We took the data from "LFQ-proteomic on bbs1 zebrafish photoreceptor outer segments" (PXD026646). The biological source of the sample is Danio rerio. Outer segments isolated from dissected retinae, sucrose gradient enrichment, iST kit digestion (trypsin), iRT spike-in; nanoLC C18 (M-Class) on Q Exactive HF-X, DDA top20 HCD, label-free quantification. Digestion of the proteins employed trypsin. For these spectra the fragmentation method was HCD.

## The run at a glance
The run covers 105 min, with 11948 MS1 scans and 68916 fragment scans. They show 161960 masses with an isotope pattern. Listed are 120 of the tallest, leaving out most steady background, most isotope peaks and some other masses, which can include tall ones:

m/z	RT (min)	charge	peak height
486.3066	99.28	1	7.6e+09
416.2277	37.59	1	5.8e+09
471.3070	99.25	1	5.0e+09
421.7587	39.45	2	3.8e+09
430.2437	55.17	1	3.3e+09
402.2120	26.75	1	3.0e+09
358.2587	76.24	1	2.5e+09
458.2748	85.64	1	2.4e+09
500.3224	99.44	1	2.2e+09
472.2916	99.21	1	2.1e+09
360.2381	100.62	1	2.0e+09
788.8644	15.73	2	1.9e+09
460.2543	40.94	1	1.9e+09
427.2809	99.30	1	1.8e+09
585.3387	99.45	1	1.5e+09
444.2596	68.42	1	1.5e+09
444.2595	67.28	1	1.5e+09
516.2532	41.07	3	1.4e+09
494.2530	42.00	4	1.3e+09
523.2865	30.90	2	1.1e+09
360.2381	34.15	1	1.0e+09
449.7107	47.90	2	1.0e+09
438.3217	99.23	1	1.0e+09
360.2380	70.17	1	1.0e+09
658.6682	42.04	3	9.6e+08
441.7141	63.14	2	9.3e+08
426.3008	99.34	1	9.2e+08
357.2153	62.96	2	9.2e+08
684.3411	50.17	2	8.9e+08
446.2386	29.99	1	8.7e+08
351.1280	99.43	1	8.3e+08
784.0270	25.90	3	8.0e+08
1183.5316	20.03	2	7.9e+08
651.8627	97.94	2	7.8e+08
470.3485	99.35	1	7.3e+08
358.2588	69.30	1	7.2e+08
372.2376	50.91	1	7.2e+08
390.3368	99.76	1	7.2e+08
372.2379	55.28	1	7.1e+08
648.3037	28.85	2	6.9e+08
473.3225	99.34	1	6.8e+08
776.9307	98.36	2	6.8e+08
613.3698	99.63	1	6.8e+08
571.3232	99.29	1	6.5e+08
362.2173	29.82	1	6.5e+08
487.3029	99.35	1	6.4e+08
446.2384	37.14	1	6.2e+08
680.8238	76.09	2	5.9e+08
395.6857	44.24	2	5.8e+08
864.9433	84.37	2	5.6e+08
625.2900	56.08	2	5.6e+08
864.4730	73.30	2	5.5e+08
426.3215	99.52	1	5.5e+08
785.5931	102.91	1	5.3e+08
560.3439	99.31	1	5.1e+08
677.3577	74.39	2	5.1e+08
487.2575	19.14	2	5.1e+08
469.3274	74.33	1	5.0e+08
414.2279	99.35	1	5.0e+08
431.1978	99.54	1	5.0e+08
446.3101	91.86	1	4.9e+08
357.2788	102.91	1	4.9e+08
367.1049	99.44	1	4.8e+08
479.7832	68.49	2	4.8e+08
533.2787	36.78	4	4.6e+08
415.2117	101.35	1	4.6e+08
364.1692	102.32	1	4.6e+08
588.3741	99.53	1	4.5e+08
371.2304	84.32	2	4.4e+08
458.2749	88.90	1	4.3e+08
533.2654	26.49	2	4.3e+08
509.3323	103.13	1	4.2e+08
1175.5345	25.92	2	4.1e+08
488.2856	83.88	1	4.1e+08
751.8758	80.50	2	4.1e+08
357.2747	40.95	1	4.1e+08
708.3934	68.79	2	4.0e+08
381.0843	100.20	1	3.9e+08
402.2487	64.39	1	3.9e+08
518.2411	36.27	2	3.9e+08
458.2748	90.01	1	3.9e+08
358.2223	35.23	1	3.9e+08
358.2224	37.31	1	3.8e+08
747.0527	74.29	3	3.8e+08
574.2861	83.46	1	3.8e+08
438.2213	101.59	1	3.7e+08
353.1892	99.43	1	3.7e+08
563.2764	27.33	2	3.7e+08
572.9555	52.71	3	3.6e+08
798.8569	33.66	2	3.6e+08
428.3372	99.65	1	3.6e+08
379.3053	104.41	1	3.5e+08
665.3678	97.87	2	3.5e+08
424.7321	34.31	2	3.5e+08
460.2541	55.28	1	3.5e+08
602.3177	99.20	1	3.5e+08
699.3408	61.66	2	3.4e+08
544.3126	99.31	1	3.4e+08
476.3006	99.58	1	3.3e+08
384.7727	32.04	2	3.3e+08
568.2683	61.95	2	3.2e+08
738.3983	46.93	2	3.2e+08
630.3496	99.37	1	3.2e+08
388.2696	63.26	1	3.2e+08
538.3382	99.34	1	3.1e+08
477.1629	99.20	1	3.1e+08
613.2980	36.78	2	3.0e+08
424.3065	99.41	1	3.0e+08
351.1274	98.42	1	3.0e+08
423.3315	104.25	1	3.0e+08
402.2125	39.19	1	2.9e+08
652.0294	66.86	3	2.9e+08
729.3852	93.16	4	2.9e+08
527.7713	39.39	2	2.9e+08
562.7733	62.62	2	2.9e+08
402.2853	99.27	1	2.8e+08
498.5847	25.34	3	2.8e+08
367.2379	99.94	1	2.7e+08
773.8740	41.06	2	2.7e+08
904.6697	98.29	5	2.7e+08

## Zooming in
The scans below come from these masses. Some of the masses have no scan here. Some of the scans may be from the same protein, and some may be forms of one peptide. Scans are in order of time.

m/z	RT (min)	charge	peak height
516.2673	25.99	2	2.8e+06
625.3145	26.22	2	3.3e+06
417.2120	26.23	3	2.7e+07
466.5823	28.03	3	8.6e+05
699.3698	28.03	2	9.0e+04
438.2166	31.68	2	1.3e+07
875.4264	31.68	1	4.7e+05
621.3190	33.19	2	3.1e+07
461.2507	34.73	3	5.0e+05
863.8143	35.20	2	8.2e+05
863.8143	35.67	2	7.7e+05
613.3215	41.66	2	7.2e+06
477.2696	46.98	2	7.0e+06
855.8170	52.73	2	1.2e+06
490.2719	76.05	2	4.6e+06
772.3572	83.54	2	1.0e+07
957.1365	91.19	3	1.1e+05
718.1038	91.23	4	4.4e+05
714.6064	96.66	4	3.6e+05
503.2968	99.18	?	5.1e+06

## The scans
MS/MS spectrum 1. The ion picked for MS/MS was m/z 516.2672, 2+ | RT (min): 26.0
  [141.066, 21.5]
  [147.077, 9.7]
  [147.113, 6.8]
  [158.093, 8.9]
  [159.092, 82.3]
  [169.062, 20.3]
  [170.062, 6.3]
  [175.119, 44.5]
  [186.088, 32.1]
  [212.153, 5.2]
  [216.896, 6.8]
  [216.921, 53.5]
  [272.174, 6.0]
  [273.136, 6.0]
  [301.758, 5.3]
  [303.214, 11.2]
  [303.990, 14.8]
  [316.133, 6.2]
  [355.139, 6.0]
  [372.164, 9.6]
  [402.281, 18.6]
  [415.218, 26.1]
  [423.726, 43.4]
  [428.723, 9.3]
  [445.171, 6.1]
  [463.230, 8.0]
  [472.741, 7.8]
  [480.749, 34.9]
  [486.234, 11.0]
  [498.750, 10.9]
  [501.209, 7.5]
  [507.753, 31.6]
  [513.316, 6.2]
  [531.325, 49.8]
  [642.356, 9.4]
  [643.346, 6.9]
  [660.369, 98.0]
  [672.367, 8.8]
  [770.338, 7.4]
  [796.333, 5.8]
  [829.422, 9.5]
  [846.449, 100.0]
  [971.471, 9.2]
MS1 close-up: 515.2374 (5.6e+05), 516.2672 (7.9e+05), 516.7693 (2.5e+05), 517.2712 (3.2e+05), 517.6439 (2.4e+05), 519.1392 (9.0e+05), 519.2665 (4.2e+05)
Candidate: ANWEEVKR (prob. 0.99)
Fragment assignments: 175.119 = y1, 303.214 = y2, 402.281 = y3, 531.325 = y4, 660.369 = y5, 846.449 = y6, 423.726 = y6^2, 480.749 = y7^2, 186.088 = b2, 372.164 = b3, 501.209 = b4, 513.316 = y4-H2O, 642.356 = y5-H2O, 643.346 = y5-NH3, 829.422 = y6-NH3, 415.218 = y6-NH3^2, 169.062 = b2-NH3, 355.139 = b3-NH3, 158.093 = a2, 507.753 = parent-NH3^2, 445.171 = internal WEE, 159.092 = imm W

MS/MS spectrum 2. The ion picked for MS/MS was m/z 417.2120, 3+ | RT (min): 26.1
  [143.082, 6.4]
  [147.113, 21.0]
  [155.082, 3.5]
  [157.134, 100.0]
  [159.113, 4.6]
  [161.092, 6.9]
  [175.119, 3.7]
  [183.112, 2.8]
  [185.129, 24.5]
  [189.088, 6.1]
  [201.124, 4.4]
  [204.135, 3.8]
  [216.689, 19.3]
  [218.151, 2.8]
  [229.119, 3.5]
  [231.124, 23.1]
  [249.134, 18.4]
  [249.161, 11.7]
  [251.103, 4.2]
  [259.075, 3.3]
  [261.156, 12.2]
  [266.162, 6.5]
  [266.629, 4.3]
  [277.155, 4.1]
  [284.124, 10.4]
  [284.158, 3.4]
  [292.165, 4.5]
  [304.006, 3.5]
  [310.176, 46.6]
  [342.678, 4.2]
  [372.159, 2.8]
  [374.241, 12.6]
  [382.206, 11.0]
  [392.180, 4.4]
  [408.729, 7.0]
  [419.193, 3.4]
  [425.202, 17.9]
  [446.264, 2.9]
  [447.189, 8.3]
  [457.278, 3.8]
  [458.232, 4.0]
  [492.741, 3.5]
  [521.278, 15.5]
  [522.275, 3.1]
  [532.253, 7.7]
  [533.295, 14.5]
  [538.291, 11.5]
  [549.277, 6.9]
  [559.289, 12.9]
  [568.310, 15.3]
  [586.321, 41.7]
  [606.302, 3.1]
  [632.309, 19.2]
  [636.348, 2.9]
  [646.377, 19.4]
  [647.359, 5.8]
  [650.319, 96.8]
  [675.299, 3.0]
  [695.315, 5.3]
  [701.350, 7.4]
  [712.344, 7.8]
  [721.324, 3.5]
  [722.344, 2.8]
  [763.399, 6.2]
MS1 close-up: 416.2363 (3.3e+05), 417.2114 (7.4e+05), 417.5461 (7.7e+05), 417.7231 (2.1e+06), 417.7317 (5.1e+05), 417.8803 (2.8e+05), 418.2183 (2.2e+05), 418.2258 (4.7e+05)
Candidate: KHPGEYIDYK (prob. 0.99)
Fragment assignments: 147.113 = y1, 310.176 = y2, 425.202 = y3, 538.291 = y4, 701.350 = y5, 492.741 = y8^2, 266.162 = b2, 549.277 = b5, 712.344 = b6, 292.165 = y2-H2O, 249.134 = b2-NH3, 532.253 = b5-NH3, 266.629 = b5-NH3^2, 695.315 = b6-NH3, 284.124 = internal PGE, 392.180 = internal YID, 447.189 = internal PGEY, 675.299 = internal PGEYID

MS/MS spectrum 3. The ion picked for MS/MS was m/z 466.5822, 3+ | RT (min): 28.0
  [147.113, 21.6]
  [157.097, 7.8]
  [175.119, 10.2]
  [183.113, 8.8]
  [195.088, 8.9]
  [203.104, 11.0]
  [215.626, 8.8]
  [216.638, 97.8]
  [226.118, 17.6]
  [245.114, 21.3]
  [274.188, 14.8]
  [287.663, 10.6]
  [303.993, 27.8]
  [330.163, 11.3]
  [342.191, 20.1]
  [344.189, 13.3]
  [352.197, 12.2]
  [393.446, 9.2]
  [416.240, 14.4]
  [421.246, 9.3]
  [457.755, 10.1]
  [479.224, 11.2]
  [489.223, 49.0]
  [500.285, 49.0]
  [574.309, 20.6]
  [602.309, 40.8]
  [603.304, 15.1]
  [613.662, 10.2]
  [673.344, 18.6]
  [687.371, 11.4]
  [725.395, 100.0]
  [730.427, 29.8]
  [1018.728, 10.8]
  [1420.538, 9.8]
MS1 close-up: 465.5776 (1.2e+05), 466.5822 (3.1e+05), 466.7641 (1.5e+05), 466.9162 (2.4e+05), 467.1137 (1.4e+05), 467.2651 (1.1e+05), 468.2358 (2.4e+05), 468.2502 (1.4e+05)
Candidate: RNAM(+15.99)IAPQPEVR (prob. 0.99)
Fragment assignments: 175.119 = y1, 274.188 = y2, 500.285 = y4, 725.395 = y6, 342.191 = b3, 489.223 = b4, 245.114 = b4^2, 602.309 = b5, 673.344 = b6, 603.304 = b11-H2O^2, 226.118 = internal PQ

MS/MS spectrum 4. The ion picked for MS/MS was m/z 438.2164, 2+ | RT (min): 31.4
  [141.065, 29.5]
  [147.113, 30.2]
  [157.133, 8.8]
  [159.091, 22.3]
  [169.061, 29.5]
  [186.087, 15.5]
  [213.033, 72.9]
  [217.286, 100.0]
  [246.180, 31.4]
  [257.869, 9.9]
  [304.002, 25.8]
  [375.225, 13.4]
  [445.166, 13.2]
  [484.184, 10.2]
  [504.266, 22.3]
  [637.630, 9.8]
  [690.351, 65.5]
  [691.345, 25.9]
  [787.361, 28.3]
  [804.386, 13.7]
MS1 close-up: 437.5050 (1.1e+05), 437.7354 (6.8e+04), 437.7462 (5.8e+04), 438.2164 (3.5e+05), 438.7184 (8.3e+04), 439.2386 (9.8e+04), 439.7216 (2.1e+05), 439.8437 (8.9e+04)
Relative to scan 1, this peptide measures about 156.10 Da lighter. Shared peaks include scan 1's b2. Moved by the same mass: that scan's y2 to 147.113 (y1 here), y3 to 246.180 (y2 here), y4 to 375.225 (y3 here), y5 to 504.266 (y4 here), y6 to 690.351 (y5 here).
Candidate: ANWEEVK (prob. 0.99)
Fragment assignments: 147.113 = y1, 246.180 = y2, 375.225 = y3, 504.266 = y4, 690.351 = y5, 804.386 = y6, 186.087 = b2, 787.361 = y6-NH3, 169.061 = b2-NH3, 484.184 = b4-NH3, 159.091 = imm W

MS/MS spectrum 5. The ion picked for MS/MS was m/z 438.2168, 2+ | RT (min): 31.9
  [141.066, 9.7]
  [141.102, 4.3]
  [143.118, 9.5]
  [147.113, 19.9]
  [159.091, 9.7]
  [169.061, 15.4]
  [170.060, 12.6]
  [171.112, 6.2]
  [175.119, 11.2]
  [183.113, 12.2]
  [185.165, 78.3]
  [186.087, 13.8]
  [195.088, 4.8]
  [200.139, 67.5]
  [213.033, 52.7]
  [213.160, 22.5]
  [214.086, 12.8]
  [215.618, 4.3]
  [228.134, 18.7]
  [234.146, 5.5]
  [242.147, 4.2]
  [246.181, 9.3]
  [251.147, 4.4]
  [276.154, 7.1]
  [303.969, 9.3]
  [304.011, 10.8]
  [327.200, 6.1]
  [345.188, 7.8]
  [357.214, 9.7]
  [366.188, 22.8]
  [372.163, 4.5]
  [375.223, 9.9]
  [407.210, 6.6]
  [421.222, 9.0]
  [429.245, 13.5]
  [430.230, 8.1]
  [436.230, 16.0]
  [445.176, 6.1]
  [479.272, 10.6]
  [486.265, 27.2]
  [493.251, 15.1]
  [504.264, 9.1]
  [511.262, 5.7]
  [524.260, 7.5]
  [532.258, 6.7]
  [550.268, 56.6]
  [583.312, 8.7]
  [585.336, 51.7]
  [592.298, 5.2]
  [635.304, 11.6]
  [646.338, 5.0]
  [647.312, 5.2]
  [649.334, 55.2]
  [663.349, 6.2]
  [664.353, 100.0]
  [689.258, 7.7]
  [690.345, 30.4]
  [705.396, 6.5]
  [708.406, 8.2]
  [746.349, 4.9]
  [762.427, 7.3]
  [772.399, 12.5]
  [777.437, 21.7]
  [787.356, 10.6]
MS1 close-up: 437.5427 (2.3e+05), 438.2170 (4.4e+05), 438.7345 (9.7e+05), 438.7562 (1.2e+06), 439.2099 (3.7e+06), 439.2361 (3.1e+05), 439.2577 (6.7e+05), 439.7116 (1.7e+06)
Same precursor as scan 4. Shared peaks include that scan's b2, y1, y2, y3, y4 and y5.
Candidate: ANWEEVK (prob. 0.98)
Fragment assignments: 147.113 = y1, 246.181 = y2, 375.223 = y3, 504.264 = y4, 690.345 = y5, 186.087 = b2, 372.163 = b3, 357.214 = y3-H2O, 787.356 = y6-NH3, 169.061 = b2-NH3, 159.091 = imm W

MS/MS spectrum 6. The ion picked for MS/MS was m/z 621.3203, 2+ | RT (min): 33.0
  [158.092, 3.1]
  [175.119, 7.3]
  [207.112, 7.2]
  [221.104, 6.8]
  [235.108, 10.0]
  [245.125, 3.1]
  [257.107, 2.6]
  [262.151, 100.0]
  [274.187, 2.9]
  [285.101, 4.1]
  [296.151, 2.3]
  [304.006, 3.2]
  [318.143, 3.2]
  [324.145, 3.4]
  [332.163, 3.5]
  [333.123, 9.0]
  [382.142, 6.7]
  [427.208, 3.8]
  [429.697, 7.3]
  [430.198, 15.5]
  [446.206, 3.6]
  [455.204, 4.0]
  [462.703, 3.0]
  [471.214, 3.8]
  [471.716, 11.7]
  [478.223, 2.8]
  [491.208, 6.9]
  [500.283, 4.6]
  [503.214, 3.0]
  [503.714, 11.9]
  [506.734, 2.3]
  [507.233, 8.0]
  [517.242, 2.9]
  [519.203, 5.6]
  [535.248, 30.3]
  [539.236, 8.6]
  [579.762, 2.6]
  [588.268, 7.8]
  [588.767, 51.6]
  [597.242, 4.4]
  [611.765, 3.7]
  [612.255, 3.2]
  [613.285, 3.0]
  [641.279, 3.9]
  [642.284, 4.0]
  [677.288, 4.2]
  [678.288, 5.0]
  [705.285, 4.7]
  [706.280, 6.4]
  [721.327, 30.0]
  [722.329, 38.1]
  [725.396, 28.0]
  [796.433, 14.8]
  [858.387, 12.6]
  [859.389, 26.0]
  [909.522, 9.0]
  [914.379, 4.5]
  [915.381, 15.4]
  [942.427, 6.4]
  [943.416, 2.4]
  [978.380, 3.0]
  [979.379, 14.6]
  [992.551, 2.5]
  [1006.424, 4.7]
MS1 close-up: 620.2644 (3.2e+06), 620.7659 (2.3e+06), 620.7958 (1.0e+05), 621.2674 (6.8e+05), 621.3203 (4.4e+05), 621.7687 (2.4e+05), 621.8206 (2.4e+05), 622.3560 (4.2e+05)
Relative to scan 3, this peptide measures about 156.10 Da lighter. The peaks in common include that scan's y1, y2, y4 and y6. Shifted by that mass: scan 3's b4 to 333.123 (b3 here), b5 to 446.206 (b4 here), b6 to 517.242 (b5 here).
Candidate: NAM(+15.99)IAPQPEVR (prob. 0.90)
Fragment assignments: 175.119 = y1, 274.187 = y2, 500.283 = y4, 725.396 = y6, 796.433 = y7, 909.522 = y8, 333.123 = b3, 446.206 = b4, 517.242 = b5, 992.551 = y9-CH4SO, 158.092 = a2

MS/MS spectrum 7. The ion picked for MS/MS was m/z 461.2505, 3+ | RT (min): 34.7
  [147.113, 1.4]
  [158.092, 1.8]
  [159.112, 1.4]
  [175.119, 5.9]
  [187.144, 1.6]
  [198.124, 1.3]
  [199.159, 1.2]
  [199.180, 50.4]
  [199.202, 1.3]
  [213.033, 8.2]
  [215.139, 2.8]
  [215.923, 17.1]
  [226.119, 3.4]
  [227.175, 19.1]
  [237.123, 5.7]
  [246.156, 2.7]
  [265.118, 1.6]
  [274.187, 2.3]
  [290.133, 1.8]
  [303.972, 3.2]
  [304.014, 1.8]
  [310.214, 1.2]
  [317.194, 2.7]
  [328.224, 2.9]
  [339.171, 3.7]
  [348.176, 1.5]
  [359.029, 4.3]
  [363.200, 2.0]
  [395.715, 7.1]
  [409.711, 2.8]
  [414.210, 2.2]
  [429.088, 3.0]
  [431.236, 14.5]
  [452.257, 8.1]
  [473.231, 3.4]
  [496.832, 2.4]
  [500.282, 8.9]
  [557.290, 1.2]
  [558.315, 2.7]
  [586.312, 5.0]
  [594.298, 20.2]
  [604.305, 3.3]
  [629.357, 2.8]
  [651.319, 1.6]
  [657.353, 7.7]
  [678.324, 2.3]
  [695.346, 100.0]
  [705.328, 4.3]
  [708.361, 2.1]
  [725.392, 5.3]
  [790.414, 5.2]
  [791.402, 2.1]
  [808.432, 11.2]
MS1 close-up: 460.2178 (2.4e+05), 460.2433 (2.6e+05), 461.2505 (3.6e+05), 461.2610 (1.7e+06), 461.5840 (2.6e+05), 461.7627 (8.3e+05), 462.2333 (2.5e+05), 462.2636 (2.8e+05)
Relative to scan 3, the neutral mass is about 16.00 Da lighter. The peaks in common include that scan's y1, y2, y4 and y6. Shifted by that mass: that scan's b4 to 473.231, b5 to 586.312, b6 to 657.353.
Candidate: RNAMIAPQPEVR (prob. 0.90)
Fragment assignments: 175.119 = y1, 274.187 = y2, 500.282 = y4, 725.392 = y6, 363.200 = y6^2, 473.231 = b4, 586.312 = b5, 657.353 = b6, 158.092 = y1-NH3, 708.361 = y6-NH3, 558.315 = a5, 629.357 = a6
Probable co-eluting peptide: LLTYNAAR/2 at m/z 461.26, with 227.175 = b2, 246.156 = y2, 317.194 = y3, 328.224 = b3, 431.236 = y4, 594.298 = y5, 695.346 = y6, 808.432 = y7

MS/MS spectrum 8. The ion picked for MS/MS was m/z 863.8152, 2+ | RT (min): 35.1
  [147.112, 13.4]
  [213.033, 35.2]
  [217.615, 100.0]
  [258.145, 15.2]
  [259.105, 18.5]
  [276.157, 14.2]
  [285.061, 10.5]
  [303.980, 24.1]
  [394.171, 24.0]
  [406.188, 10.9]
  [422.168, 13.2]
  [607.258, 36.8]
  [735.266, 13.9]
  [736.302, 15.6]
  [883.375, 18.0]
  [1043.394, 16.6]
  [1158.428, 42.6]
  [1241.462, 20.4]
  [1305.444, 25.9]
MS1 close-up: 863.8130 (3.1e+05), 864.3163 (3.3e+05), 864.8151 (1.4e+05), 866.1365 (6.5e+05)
Candidate: GSNYM(+15.99)DC(+57.02)FESDEEK (prob. 0.99)
Fragment assignments: 147.112 = y1, 276.157 = y2, 607.258 = y5, 736.302 = y6, 883.375 = y7, 1043.394 = y8, 1158.428 = y9, 1305.444 = y10, 259.105 = b3, 422.168 = b4, 258.145 = y2-H2O, 1241.462 = y10-CH4SO, 394.171 = a4

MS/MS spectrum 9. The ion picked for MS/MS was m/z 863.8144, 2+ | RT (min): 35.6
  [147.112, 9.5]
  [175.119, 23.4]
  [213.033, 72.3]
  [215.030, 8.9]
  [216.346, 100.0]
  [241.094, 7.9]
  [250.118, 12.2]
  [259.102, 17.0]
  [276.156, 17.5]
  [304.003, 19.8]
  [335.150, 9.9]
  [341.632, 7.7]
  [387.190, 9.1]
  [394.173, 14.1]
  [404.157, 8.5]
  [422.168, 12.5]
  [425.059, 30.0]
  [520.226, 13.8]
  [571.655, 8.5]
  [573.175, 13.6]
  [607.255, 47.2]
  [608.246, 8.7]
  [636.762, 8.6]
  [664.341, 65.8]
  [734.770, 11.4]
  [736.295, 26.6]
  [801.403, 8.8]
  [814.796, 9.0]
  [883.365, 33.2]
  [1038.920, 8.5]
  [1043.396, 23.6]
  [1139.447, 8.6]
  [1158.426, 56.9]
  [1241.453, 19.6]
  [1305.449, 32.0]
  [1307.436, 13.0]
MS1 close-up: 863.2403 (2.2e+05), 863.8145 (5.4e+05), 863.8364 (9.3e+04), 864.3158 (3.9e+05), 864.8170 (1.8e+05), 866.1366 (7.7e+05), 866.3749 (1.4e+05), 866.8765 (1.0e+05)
Same precursor as scan 8. The peaks in common include that scan's y1, y2, y5, y6, y7, y8, y9 and y10.
Candidate: GSNYM(+15.99)DC(+57.02)FESDEEK (prob. 0.99)
Fragment assignments: 147.112 = y1, 276.156 = y2, 520.226 = y4, 607.255 = y5, 736.295 = y6, 883.365 = y7, 1043.396 = y8, 1158.426 = y9, 1305.449 = y10, 734.770 = y11^2, 259.102 = b3, 422.168 = b4, 387.190 = y3-H2O, 1241.453 = y10-CH4SO, 241.094 = b3-H2O, 404.157 = b4-H2O, 394.173 = a4

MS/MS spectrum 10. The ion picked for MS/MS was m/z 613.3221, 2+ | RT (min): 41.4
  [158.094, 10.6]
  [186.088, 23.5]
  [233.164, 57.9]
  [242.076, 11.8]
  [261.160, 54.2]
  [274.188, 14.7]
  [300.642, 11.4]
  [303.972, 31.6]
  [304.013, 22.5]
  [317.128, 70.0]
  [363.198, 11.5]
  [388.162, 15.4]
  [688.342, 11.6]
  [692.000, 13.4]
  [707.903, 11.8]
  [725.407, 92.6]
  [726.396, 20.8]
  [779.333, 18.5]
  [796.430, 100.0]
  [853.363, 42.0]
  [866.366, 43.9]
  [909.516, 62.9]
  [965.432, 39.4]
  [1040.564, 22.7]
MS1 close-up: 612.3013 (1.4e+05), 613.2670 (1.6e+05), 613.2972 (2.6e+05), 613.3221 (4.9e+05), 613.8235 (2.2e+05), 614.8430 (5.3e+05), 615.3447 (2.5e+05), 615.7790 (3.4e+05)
Compared with scan 6, this peptide measures about 16.00 Da lighter. The peaks in common include scan 6's y2, y7 and y8. Shifted by that mass: scan 6's b3 to 317.128.
Candidate: NAMIAPQPEVR (prob. 0.99)
Fragment assignments: 274.188 = y2, 363.198 = y6^2, 796.430 = y7, 909.516 = y8, 1040.564 = y9, 186.088 = b2, 317.128 = b3, 158.094 = a2

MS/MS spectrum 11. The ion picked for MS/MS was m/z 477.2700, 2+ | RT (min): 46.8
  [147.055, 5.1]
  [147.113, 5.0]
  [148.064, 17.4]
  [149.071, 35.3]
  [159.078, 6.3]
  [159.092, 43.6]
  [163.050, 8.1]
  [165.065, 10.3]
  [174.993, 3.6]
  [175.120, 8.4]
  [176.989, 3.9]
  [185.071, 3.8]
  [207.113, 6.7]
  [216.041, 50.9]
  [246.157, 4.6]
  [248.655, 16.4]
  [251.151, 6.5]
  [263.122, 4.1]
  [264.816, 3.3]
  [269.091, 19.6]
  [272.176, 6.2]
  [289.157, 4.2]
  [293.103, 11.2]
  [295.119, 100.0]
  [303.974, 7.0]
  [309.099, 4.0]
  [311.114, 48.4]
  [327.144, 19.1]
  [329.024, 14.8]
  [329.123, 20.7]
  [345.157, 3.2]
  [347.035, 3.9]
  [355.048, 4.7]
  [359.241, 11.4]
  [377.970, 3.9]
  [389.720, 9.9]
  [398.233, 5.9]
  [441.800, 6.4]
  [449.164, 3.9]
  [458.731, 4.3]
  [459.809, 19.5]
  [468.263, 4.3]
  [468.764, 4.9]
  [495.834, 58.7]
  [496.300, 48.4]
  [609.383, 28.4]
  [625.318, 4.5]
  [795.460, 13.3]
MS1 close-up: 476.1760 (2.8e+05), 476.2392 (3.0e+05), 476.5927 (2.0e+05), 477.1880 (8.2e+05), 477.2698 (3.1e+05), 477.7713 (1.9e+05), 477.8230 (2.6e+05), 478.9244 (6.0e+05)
Candidate: GTWIHIAR (prob. 0.99)
Fragment assignments: 175.120 = y1, 246.157 = y2, 359.241 = y3, 496.300 = y4, 248.655 = y4^2, 609.383 = y5, 795.460 = y6, 398.233 = y6^2, 159.078 = b2, 345.157 = b3, 389.720 = y6-NH3^2, 327.144 = b3-H2O, 468.263 = parent-H2O^2, 468.764 = parent-NH3^2, 159.092 = imm W

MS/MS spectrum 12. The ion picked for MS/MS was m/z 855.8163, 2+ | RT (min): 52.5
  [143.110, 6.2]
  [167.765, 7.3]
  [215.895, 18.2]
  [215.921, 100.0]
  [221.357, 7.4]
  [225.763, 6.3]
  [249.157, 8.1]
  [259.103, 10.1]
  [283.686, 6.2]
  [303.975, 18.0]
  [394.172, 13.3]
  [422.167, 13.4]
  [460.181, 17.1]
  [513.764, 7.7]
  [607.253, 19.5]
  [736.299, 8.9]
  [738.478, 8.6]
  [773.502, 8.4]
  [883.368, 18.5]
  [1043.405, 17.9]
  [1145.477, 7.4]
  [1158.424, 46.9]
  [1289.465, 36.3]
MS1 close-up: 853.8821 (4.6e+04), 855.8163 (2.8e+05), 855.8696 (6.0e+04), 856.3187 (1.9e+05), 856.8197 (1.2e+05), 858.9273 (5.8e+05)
Compared with scan 9, this peptide measures about 16.00 Da lighter. Recurring here: scan 9's b3, b4, y5, y6, y7, y8 and y9. Moved by the same mass: scan 9's y10 to 1289.465.
Candidate: GSNYMDC(+57.02)FESDEEK (prob. 0.99)
Fragment assignments: 607.253 = y5, 736.299 = y6, 883.368 = y7, 1043.405 = y8, 1158.424 = y9, 1289.465 = y10, 259.103 = b3, 422.167 = b4, 394.172 = a4

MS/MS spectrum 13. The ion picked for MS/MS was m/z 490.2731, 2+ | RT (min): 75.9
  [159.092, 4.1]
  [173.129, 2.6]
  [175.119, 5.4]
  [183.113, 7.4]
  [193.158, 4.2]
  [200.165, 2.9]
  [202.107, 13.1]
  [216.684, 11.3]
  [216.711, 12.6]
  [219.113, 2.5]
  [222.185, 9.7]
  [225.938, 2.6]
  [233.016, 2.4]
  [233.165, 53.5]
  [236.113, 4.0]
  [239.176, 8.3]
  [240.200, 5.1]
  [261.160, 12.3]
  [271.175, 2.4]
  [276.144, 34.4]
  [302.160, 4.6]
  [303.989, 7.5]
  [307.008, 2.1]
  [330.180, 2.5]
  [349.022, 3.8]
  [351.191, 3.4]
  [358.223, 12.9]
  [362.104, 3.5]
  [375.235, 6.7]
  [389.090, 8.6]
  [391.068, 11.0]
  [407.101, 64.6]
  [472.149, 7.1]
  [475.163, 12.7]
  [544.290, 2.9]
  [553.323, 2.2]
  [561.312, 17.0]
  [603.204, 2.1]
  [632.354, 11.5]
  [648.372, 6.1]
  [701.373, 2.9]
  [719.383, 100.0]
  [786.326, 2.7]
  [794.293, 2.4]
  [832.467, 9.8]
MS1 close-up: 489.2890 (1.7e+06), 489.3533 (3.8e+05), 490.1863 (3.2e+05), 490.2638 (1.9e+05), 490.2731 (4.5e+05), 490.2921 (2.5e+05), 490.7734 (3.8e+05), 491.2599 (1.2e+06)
Candidate: FLSAWSIR (prob. 0.95)
Fragment assignments: 175.119 = y1, 375.235 = y3, 561.312 = y4, 632.354 = y5, 719.383 = y6, 832.467 = y7, 261.160 = b2, 271.175 = y2-NH3, 544.290 = y4-NH3, 701.373 = y6-H2O, 351.191 = y6-H2O^2, 330.180 = b3-H2O, 233.165 = a2, 159.092 = imm W

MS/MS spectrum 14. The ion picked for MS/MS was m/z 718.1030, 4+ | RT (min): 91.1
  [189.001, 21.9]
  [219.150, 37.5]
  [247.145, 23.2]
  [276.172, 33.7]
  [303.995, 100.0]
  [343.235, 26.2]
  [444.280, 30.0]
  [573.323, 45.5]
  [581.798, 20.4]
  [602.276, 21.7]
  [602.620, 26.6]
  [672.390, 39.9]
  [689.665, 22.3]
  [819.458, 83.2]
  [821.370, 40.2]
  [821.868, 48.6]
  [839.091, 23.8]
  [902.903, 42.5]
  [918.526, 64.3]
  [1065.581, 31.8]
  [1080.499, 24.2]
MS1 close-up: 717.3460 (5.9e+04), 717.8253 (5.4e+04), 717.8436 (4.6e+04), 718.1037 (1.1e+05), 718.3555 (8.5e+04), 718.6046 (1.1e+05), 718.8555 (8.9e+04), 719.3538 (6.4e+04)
Candidate: FKPSYVHSFGM(+15.99)TENYFVFVETPVK (prob. 0.90)
Fragment assignments: 343.235 = y3, 444.280 = y4, 573.323 = y5, 672.390 = y6, 819.458 = y7, 918.526 = y8, 276.172 = b2, 821.370 = b14^2, 902.903 = b15^2, 602.276 = b15^3, 219.150 = internal FV-CO, 247.145 = internal FV, 821.868 = b14^2+i

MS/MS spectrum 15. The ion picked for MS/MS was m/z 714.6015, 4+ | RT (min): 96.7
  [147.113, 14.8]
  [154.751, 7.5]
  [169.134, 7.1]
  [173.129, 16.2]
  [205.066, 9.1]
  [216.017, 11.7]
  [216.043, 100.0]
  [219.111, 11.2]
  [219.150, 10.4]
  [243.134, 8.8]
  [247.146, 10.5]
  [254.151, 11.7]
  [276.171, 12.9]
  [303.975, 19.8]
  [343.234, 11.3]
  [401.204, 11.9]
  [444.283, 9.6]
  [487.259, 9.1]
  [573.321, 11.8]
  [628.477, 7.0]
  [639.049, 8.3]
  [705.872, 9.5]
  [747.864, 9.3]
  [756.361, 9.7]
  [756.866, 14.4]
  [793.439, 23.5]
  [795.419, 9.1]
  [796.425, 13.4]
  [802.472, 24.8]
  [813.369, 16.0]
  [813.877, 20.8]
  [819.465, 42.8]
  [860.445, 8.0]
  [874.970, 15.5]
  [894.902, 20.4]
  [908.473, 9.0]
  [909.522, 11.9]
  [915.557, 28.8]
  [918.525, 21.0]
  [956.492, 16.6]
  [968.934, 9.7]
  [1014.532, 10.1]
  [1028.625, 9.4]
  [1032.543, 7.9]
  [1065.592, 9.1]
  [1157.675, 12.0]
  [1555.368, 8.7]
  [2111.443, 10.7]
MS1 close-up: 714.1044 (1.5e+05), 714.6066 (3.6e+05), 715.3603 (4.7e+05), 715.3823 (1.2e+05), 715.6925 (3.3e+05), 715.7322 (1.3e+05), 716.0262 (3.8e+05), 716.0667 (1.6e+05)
Candidate: FKPSYVHSFGMTEN(+0.98)YFVFVETPVK isolated at M+1 (prob. 0.85); FKPSYVHSFGMTENYFVFVETPVK isolated at M+2 (prob. 0.05)
Fragment assignments for the first candidate: 147.113 = y1, 343.234 = y3, 444.283 = y4, 573.321 = y5, 819.465 = y7, 918.525 = y8, 1065.592 = y9, 276.171 = b2, 756.361 = b13^2, 813.877 = b14^2, 968.934 = b16^2, 756.866 = b13^2+i

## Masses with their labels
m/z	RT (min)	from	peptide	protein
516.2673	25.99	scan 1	ANWEEVKR	rpe65a
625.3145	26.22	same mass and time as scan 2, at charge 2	KHPGEYIDYK	rpe65a
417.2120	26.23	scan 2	KHPGEYIDYK	rpe65a
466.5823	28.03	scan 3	RNAM(+15.99)IAPQPEVR	rpe65a
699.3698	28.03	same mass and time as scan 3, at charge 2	RNAM(+15.99)IAPQPEVR	rpe65a
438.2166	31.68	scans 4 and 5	ANWEEVK	rpe65a
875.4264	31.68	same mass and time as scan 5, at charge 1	ANWEEVK	rpe65a
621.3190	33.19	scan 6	NAM(+15.99)IAPQPEVR	rpe65a
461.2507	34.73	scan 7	RNAMIAPQPEVR	rpe65a
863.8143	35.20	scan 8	GSNYM(+15.99)DC(+57.02)FESDEEK	rpe65a
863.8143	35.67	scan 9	GSNYM(+15.99)DC(+57.02)FESDEEK	rpe65a
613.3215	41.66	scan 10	NAMIAPQPEVR	rpe65a
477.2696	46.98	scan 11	GTWIHIAR	rpe65a
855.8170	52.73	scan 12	GSNYMDC(+57.02)FESDEEK	rpe65a
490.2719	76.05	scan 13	FLSAWSIR	rpe65a
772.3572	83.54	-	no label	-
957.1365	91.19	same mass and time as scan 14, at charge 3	FKPSYVHSFGM(+15.99)TENYFVFVETPVK	rpe65a
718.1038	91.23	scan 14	FKPSYVHSFGM(+15.99)TENYFVFVETPVK	rpe65a
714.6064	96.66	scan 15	FKPSYVHSFGMTEN(+0.98)YFVFVETPVK isolated at M+1	rpe65a
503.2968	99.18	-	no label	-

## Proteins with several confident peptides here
- Scans 1, 2, 3, 4, 5, 6, 7, 8, 9, 10, 11, 12, 13, 14 and 15: 9 peptides of Retinoid isomerohydrolase (rpe65a, Q6PBW5). These scans cover residues 235-258, 264-303 and 348-366 of its 531 residues.